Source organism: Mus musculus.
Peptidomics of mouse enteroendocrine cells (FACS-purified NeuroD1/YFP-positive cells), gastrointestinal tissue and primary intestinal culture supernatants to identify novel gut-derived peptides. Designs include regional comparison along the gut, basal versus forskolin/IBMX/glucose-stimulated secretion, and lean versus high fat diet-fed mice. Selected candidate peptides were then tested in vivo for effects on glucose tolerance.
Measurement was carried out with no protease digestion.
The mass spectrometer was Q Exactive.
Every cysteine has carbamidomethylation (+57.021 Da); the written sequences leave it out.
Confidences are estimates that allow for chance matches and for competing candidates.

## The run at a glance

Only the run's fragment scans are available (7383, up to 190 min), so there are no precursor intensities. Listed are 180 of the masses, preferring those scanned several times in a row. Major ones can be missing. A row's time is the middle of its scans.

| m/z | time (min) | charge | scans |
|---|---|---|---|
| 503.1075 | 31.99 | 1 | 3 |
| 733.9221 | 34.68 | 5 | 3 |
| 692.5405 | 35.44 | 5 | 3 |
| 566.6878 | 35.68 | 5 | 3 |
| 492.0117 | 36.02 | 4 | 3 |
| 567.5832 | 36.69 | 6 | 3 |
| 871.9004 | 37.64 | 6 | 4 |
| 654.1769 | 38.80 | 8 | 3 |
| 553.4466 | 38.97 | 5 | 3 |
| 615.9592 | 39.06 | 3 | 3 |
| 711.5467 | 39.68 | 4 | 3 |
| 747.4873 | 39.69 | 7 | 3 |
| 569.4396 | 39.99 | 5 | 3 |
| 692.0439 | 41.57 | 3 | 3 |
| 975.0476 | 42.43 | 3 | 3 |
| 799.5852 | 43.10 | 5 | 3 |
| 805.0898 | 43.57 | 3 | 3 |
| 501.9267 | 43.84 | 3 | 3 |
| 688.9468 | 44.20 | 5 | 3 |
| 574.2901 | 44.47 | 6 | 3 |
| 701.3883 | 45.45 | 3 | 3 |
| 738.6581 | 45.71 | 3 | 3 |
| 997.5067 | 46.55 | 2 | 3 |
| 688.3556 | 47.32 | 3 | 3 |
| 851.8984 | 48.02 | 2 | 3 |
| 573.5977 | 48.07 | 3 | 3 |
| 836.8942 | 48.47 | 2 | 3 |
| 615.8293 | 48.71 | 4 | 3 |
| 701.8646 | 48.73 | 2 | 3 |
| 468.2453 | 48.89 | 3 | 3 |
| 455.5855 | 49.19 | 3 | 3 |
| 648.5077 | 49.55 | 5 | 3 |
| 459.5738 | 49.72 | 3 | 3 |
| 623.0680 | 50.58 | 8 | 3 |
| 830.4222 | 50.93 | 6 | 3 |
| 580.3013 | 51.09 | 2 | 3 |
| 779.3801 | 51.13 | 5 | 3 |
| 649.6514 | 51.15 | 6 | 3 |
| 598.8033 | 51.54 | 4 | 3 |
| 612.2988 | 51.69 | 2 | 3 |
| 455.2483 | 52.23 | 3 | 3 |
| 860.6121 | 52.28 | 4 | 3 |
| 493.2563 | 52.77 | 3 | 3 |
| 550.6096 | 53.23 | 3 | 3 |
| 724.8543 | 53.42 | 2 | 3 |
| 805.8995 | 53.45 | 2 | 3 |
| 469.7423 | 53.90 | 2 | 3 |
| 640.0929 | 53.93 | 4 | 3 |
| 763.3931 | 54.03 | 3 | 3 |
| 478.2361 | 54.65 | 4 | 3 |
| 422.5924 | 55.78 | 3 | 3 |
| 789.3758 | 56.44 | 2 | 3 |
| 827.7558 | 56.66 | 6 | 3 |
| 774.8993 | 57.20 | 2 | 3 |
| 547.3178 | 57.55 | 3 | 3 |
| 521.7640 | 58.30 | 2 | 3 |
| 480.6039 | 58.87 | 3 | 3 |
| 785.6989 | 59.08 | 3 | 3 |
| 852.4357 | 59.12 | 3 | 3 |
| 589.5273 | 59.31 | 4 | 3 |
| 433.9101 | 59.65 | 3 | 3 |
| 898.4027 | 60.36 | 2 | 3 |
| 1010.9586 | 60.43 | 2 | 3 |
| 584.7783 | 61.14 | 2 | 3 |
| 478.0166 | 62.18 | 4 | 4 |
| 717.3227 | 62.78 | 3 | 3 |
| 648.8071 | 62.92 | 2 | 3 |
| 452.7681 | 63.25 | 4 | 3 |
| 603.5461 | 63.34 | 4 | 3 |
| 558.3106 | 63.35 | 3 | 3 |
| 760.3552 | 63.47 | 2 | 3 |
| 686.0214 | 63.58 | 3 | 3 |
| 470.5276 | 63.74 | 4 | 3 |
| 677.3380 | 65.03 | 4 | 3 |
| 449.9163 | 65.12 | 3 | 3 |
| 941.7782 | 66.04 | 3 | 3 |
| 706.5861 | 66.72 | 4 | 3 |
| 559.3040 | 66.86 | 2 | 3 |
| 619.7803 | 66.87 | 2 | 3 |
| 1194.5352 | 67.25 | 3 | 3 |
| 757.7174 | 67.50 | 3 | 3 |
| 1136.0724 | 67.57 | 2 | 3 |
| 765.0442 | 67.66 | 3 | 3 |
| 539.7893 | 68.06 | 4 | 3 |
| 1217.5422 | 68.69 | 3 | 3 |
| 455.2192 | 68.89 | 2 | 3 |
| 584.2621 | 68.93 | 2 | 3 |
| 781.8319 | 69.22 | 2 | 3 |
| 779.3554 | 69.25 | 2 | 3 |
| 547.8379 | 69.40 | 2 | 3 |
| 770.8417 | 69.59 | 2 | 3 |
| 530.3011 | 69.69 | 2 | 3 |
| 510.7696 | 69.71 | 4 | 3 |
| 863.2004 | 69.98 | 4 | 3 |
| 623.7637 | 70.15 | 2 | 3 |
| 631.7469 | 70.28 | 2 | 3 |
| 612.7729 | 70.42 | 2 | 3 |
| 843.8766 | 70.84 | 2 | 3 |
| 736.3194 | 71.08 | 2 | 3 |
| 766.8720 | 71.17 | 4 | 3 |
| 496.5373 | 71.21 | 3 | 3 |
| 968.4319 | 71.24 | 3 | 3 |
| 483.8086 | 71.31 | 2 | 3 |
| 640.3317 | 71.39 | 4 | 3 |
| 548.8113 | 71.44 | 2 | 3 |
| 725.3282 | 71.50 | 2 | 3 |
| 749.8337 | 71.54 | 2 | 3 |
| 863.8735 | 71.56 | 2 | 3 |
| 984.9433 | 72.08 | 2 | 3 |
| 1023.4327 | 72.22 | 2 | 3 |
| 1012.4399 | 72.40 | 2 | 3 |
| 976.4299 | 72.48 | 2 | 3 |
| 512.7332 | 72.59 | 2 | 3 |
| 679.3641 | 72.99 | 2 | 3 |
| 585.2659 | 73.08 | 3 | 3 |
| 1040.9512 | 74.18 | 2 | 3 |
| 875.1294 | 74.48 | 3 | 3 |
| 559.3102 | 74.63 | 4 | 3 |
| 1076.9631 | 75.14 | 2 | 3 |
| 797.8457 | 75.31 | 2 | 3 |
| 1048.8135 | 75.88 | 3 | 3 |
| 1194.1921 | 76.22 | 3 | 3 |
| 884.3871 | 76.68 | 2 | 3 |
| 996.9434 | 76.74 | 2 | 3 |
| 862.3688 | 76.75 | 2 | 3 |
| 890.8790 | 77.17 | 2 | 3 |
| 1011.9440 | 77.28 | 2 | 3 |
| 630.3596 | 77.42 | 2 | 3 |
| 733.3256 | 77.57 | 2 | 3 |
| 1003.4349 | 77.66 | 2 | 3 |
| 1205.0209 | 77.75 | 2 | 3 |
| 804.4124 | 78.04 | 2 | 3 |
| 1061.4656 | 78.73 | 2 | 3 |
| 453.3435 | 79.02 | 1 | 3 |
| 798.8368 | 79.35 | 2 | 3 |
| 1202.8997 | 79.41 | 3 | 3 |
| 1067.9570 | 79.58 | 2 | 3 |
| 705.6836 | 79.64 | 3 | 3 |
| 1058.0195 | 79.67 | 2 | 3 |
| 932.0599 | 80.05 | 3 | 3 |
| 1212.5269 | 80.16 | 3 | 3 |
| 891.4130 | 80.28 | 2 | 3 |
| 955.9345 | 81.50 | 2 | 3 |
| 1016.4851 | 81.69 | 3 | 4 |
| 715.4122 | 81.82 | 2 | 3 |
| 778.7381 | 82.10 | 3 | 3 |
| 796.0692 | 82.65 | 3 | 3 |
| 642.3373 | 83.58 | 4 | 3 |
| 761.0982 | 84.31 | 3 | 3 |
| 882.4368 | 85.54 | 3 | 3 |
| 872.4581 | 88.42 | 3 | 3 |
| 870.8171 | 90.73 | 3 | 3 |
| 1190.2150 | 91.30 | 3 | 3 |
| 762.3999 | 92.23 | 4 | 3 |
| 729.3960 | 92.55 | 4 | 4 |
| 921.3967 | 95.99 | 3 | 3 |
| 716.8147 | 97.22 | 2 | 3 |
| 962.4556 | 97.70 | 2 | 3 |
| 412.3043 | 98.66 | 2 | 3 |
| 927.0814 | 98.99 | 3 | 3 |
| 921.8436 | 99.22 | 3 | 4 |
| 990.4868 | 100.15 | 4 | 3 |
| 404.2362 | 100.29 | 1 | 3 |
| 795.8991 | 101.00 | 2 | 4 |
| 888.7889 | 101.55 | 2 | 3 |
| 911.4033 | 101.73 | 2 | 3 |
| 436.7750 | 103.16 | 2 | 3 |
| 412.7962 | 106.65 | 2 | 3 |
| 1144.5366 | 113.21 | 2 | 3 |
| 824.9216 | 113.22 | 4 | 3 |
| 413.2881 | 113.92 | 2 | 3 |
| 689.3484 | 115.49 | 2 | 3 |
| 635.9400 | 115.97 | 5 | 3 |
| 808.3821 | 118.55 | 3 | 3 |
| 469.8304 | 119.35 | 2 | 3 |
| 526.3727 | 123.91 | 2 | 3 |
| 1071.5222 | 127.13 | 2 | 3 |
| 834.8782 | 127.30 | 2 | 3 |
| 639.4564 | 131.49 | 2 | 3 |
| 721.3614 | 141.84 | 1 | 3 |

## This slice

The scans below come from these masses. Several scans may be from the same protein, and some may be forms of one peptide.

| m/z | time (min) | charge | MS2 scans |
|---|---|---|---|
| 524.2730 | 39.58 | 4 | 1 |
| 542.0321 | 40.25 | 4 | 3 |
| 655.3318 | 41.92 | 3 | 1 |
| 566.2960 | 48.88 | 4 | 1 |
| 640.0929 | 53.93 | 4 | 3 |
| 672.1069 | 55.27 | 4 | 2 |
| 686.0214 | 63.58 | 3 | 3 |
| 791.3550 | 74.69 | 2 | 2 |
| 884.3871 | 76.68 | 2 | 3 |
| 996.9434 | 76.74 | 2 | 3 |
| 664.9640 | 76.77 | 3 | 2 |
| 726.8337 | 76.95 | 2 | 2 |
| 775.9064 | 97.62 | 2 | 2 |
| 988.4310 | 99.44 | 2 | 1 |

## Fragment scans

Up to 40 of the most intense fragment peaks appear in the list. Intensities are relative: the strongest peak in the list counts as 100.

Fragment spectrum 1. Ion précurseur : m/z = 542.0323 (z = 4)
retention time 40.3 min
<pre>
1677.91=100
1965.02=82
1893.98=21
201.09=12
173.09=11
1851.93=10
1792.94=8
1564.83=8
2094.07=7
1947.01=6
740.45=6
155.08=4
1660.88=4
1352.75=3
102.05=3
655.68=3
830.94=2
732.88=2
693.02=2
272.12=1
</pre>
Sequence: AEATDPVEQRAQEAPRRQL
Estimated probability: 90%
Peak assignments: 102.05: E immonium | 173.09: a2 | 201.09: b2 | 272.12: b3 | 655.68: y17(3+) | 732.88: y12-NH3(2+) | 740.45: y6 | 830.94: y14-NH3(2+) | 1352.75: y11 | 1660.88: y14-NH3 | 1677.91: y14 | 1792.94: y15 | 1893.98: y16 | 1947.01: y17-H2O | 1965.02: y17 | 2094.07: y18

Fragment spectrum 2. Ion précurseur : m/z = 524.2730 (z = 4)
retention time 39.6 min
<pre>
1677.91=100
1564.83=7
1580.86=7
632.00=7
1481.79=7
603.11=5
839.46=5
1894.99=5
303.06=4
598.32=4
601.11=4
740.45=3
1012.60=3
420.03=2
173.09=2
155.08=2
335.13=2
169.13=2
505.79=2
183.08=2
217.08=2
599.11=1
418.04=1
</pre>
Against scan 1, this peptide measures about 71.04 Da lighter. Recurring here: that scan's y6 and y14. Moved by the same mass, divided by the ion's charge: that scan's y17(3+) to 632.00 (y16(3+) here).
Sequence: EATDPVEQRAQEAPRRQL
Estimated probability: 90%
Peak assignments: 173.09: a2 | 183.08: b2-H2O | 217.08: internal TD | 598.32: y15(3+) | 632.00: y16(3+) | 740.45: y6 | 839.46: y14(2+) | 1481.79: y12 | 1580.86: y13 | 1677.91: y14

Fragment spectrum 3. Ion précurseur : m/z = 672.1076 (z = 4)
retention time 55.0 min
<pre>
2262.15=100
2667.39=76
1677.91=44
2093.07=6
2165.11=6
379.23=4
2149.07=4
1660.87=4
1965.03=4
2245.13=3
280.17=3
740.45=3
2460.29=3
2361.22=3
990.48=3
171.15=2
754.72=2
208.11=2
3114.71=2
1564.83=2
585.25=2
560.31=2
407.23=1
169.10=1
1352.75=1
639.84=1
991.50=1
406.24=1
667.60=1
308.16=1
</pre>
Compared with scan 1, this peptide measures about 520.30 Da heavier. The peaks in common include scan 1's y6, y11, y14 and y17.
Sequence: QPVVPAEATDPVEQRAQEAPRRQL
Estimated probability: 90%
Peak assignments: 169.10: internal PA | 208.11: b2-H2O | 308.16: b3-NH3 | 406.24: b4-H2O | 407.23: b4-NH3 | 585.25: internal PAEATD | 667.60: parent-H2O(4+) | 740.45: y6 | 754.72: y20(3+) | 990.48: b10-H2O | 1352.75: y11 | 1660.87: y14-NH3 | 1677.91: y14 | 1965.03: y17 | 2165.11: y19 | 2245.13: y20-NH3 | 2262.15: y20 | 2361.22: y21 | 2460.29: y22

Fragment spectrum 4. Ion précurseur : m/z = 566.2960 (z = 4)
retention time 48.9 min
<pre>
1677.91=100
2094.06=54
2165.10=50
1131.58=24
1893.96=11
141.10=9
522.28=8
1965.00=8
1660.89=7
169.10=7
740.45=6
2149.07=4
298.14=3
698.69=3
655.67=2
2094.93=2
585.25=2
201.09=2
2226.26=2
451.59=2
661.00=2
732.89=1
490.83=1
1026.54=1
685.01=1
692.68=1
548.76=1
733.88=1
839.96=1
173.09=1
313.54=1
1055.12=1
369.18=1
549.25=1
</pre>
Relative to scan 1, the neutral mass is about 97.05 Da heavier. The peaks in common include scan 1's y6, y14, y16, y17, y17(3+) and y18. Moved by the same mass: that scan's b2 to 298.14 (b3 here), b3 to 369.18 (b4 here).
Sequence: PAEATDPVEQRAQEAPRRQL
Estimated probability: 90%
Peak assignments: 141.10: a2 | 169.10: b2 | 173.09: internal AT | 201.09: internal AE | 298.14: b3 | 369.18: b4 | 451.59: y11(3+) | 585.25: b6 | 655.67: y17(3+) | 698.69: y18(3+) | 732.89: y12-NH3(2+) | 740.45: y6 | 1131.58: parent(2+) | 1660.89: y14-NH3 | 1677.91: y14 | 1893.96: y16 | 1965.00: y17 | 2094.06: y18 | 2165.10: y19

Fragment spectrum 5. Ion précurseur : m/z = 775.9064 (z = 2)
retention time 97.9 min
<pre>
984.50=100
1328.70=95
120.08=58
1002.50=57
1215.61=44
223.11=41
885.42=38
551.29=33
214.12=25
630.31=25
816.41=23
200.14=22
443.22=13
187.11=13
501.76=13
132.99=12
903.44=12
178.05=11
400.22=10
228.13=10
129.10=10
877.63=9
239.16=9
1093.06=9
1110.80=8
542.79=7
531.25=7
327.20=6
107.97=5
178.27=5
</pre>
Sequence: DATKDVSVSVVNIFG
Estimated probability: 99%
Peak assignments: 120.08: F immonium | 187.11: internal VS | 200.14: internal NI-CO | 214.12: internal VN | 223.11: y2 | 228.13: internal NI | 327.20: internal VNI | 400.22: internal SVVN | 443.22: b9-H2O(2+) | 501.76: b10(2+) | 531.25: b5 | 542.79: b11-NH3(2+) | 551.29: b11(2+) | 630.31: b6 | 816.41: b8 | 885.42: b9-H2O | 903.44: b9 | 984.50: b10-H2O | 1002.50: b10 | 1215.61: b12 | 1328.70: b13

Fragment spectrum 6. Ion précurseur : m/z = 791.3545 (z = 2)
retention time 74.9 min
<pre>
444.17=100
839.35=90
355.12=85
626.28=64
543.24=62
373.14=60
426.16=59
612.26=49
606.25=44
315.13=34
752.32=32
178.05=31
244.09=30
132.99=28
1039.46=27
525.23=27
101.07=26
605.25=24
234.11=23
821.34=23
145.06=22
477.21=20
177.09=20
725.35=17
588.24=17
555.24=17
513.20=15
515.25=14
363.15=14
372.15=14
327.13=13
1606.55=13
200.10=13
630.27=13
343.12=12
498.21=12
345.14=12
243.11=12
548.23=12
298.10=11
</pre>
Sequence: EDQAVSISFGGQEGSA
Estimated probability: 99%
Peak assignments: 101.07: Q immonium | 145.06: internal GS | 177.09: y2 | 200.10: internal QA | 234.11: y3 | 243.11: internal GGQ | 244.09: internal DQ | 315.13: internal DQA | 345.14: a3 | 355.12: b3-H2O | 363.15: y4 | 372.15: internal GGQE | 373.14: b3 | 426.16: b4-H2O | 444.17: b4 | 515.25: a5 | 525.23: b5-H2O | 543.24: b5 | 548.23: y6 | 605.25: y7 | 612.26: b6-H2O | 630.27: b6 | 725.35: b7-H2O | 752.32: y8 | 821.34: y9-H2O | 839.35: y9 | 1039.46: y11

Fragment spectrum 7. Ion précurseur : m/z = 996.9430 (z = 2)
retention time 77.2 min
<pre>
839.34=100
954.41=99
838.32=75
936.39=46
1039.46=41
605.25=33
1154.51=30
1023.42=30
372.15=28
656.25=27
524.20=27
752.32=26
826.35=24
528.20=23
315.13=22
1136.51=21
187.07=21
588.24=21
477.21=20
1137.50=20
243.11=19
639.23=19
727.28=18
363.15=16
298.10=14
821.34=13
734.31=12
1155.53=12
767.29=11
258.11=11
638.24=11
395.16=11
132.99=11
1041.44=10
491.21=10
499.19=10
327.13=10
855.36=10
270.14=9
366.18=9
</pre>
Relative to scan 6, the neutral mass is about 411.18 Da heavier. Shared peaks include that scan's y4, y7, y8, y9 and y11. Shifted by that mass: scan 6's b4 to 855.36 (b8 here), b5 to 954.41 (b9 here), b6 to 1041.44 (b10 here).
Sequence: QPGEEDQAVSISFGGQEGSA
Estimated probability: 90%
Peak assignments: 187.07: internal GE | 243.11: internal GGQ | 258.11: internal QE | 315.13: internal DQA | 363.15: y4 | 372.15: internal GGQE | 395.16: b4-NH3 | 491.21: y5 | 524.20: b5-NH3 | 588.24: y7-NH3 | 605.25: y7 | 638.24: b6-H2O | 639.23: b6-NH3 | 656.25: b6 | 734.31: y8-H2O | 752.32: y8 | 767.29: b7-NH3 | 821.34: y9-H2O | 838.32: b8-NH3 | 839.34: y9 | 855.36: b8 | 936.39: b9-H2O | 954.41: b9 | 1023.42: b10-H2O | 1039.46: y11 | 1041.44: b10 | 1136.51: b11-H2O | 1137.50: b11-NH3 | 1154.51: b11

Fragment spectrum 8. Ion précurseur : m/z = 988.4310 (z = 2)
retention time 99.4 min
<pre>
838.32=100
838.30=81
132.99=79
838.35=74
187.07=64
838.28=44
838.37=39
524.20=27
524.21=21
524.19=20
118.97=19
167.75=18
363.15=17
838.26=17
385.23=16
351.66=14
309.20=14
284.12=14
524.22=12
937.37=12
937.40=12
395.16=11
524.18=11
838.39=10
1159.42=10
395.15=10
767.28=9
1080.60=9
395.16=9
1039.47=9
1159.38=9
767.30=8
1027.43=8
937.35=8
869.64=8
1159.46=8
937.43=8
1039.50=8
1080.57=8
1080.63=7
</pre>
Compared with scan 7, the neutral mass is about 17.02 Da lighter. The peaks in common include scan 7's y4 and y11. Shifted by that mass: scan 7's b8 to 838.32, b9 to 937.40.
Sequence: [-17.0265]-QPGEEDQAVSISFGGQEGSA
Estimated probability: 90%
Peak assignments: 363.15: y4 | 395.16: b4 | 524.20: b5 | 767.28: b7 | 838.32: b8 | 937.40: b9 | 1039.47: y11

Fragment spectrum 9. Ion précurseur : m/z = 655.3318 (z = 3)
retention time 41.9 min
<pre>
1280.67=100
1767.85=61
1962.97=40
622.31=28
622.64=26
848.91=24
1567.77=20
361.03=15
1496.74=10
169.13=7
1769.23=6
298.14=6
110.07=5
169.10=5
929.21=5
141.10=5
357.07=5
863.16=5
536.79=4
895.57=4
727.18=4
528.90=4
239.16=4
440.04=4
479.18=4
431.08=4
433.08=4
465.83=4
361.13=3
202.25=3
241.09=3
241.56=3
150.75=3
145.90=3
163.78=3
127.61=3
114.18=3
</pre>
Sequence: VPAEATDPVEQRAQEAPR
Estimated probability: 90%
Peak assignments: 141.10: internal PA-CO | 169.10: internal PA | 169.13: a2 | 298.14: internal PAE | 848.91: y15(2+) | 1280.67: y11 | 1496.74: y13 | 1567.77: y14 | 1767.85: y16

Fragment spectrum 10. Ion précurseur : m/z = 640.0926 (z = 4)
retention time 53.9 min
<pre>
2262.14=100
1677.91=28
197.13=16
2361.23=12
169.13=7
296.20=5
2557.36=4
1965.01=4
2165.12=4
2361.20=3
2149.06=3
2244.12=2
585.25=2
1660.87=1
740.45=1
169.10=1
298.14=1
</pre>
Relative to scan 3, the neutral mass is about 128.06 Da lighter. The peaks in common include that scan's y6, y14, y17, y19, y20 and y21.
Sequence: PVVPAEATDPVEQRAQEAPRRQL
Estimated probability: 90%
Peak assignments: 169.10: internal PA | 169.13: a2 | 197.13: b2 | 296.20: b3 | 298.14: internal PAE | 585.25: internal PAEATD | 740.45: y6 | 1660.87: y14-NH3 | 1677.91: y14 | 1965.01: y17 | 2165.12: y19 | 2244.12: y20-H2O | 2262.14: y20 | 2361.23: y21

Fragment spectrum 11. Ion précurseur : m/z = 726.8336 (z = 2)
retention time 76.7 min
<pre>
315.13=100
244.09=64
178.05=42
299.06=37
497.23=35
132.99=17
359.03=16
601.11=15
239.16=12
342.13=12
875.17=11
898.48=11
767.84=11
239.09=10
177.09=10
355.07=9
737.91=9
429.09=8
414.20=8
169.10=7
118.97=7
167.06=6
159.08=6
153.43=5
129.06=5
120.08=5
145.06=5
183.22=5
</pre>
Relative to scan 6, this peptide measures about 129.04 Da lighter. Shared peaks include scan 6's y2. Moved by the same mass: scan 6's b3 to 244.09 (b2 here), b4 to 315.13 (b3 here), b5 to 414.20 (b4 here).
Sequence: DQAVSISFGGQEGSA
Estimated probability: 90%
Peak assignments: 120.08: F immonium | 159.08: y2-H2O | 177.09: y2 | 244.09: b2 | 315.13: b3 | 414.20: b4

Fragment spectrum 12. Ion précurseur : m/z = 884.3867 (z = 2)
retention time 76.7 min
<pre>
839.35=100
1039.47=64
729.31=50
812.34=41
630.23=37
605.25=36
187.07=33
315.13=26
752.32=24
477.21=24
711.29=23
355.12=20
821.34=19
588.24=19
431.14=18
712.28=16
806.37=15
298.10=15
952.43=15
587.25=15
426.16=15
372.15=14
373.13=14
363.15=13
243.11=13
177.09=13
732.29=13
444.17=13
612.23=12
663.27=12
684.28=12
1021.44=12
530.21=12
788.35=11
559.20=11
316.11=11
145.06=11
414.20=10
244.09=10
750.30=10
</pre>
Compared with scan 6, the neutral mass is about 186.06 Da heavier. The peaks in common include scan 6's y2, y4, y7, y8, y9 and y11. Moved by the same mass: scan 6's b3 to 559.20 (b5 here), b4 to 630.23 (b6 here), b5 to 729.31 (b7 here).
Sequence: GEEDQAVSISFGGQEGSA
Estimated probability: 99%
Peak assignments: 145.06: internal GS | 177.09: y2 | 187.07: b2 | 243.11: internal GGQ | 244.09: internal DQ | 298.10: b3-H2O | 315.13: internal DQA | 316.11: b3 | 355.12: internal EDQ-H2O | 363.15: y4 | 372.15: internal GGQE | 373.13: internal EDQ | 414.20: internal DQAV | 431.14: b4 | 444.17: internal EDQA | 530.21: y6-H2O | 559.20: b5 | 587.25: y7-H2O | 605.25: y7 | 612.23: b6-H2O | 630.23: b6 | 711.29: b7-H2O | 712.28: b7-NH3 | 729.31: b7 | 752.32: y8 | 821.34: y9-H2O | 839.35: y9 | 952.43: y10 | 1021.44: y11-H2O | 1039.47: y11

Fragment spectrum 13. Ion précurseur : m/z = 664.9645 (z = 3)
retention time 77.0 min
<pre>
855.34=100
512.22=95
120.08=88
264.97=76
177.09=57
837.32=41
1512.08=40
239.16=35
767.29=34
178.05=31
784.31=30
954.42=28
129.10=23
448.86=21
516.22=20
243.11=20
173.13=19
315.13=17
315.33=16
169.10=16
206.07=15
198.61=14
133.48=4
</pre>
Against scan 8, this peptide measures about 17.02 Da heavier. Shifted by that mass: scan 8's b7 to 784.31, b8 to 855.34, b9 to 954.42.
Sequence: QPGEEDQAVSISFGGQEGSA
Estimated probability: 60%
Could also be: something unlisted (40%)
Peak assignments: 120.08: F immonium | 177.09: y2 | 243.11: internal GGQ | 315.13: internal DQA | 767.29: b7-NH3 | 784.31: b7 | 837.32: b8-H2O | 855.34: b8 | 954.42: b9

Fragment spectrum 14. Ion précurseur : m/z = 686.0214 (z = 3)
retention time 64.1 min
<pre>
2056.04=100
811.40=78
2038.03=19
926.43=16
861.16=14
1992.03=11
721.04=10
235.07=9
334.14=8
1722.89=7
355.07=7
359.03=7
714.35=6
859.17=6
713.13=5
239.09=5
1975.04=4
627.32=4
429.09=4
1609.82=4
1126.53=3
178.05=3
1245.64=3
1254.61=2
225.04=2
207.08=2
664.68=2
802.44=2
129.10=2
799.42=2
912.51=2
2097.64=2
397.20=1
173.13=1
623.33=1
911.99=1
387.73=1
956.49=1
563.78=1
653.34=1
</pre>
Sequence: M[+15.9949]SVLKNLQSLDPSHRISD
Estimated probability: 99%
Peak assignments: 207.08: a2 | 235.07: b2 | 334.14: b3 | 397.20: y7-H2O(2+) | 563.78: y10(2+) | 623.33: b11(2+) | 627.32: y5 | 664.68: parent-CH4SO(3+) | 714.35: y6 | 802.44: b7 | 811.40: y7 | 926.43: y8 | 1126.53: y10 | 1245.64: b11 | 1254.61: y11 | 1609.82: y14 | 1722.89: b15 | 2056.04: parent

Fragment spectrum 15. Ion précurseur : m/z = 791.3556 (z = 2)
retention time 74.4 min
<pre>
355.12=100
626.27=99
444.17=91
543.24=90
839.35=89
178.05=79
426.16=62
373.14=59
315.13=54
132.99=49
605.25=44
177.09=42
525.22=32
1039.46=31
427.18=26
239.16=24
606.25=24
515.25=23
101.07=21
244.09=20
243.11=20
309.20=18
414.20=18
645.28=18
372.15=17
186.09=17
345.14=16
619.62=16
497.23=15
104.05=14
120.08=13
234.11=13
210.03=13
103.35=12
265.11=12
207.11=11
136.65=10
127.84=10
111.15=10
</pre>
The same precursor as scan 6. The peaks in common include that scan's b3, b4, b5, y2, y3, y7, y9 and y11.
Sequence: EDQAVSISFGGQEGSA
Estimated probability: 90%
Peak assignments: 101.07: Q immonium | 120.08: F immonium | 177.09: y2 | 186.09: internal GQ | 234.11: y3 | 243.11: internal GGQ | 244.09: internal DQ | 315.13: internal DQA | 345.14: a3 | 355.12: b3-H2O | 372.15: internal GGQE | 373.14: b3 | 426.16: b4-H2O | 444.17: b4 | 515.25: a5 | 525.22: b5-H2O | 543.24: b5 | 605.25: y7 | 839.35: y9 | 1039.46: y11

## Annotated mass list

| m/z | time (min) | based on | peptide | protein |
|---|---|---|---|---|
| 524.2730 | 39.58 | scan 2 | EATDPVEQRAQEAPRRQL | Cck |
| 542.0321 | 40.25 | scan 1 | AEATDPVEQRAQEAPRRQL | Cck |
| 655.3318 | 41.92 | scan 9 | VPAEATDPVEQRAQEAPR | Cck |
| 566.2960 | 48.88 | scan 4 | PAEATDPVEQRAQEAPRRQL | Cck |
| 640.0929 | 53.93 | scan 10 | PVVPAEATDPVEQRAQEAPRRQL | Cck |
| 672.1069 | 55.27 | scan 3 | QPVVPAEATDPVEQRAQEAPRRQL | Cck |
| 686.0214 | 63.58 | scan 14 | M[+15.9949]SVLKNLQSLDPSHRISD | Cck |
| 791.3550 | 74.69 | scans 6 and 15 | EDQAVSISFGGQEGSA | Defa4 (or a close relative) |
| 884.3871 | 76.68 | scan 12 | GEEDQAVSISFGGQEGSA | Defa4 (or a close relative) |
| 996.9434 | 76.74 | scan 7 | QPGEEDQAVSISFGGQEGSA | Defa4 (or a close relative) |
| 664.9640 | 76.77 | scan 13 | QPGEEDQAVSISFGGQEGSA (uncertain) | Defa4 (or a close relative), if the peptide is right |
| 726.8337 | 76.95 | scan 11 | DQAVSISFGGQEGSA | Defa4 (or a close relative) |
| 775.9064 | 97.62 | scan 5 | DATKDVSVSVVNIFG | Muc13 |
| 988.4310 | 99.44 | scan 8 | [-17.0265]-QPGEEDQAVSISFGGQEGSA | Defa4 (or a close relative) |

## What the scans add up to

- Scans 1, 2, 3, 4, 9, 10 and 14: 7 peptides of Cholecystokinin (Cck, P09240). These scans cover residues 21-44 and 77-94 of its 115 residues.
- Scans 6, 7, 8, 11, 12 and 15: 4 peptides of Defensin alpha 4 (Defa4, P28311). These scans cover residues 34-53 of its 92 residues. Each could also come from a close relative. Scan 13 may belong here too.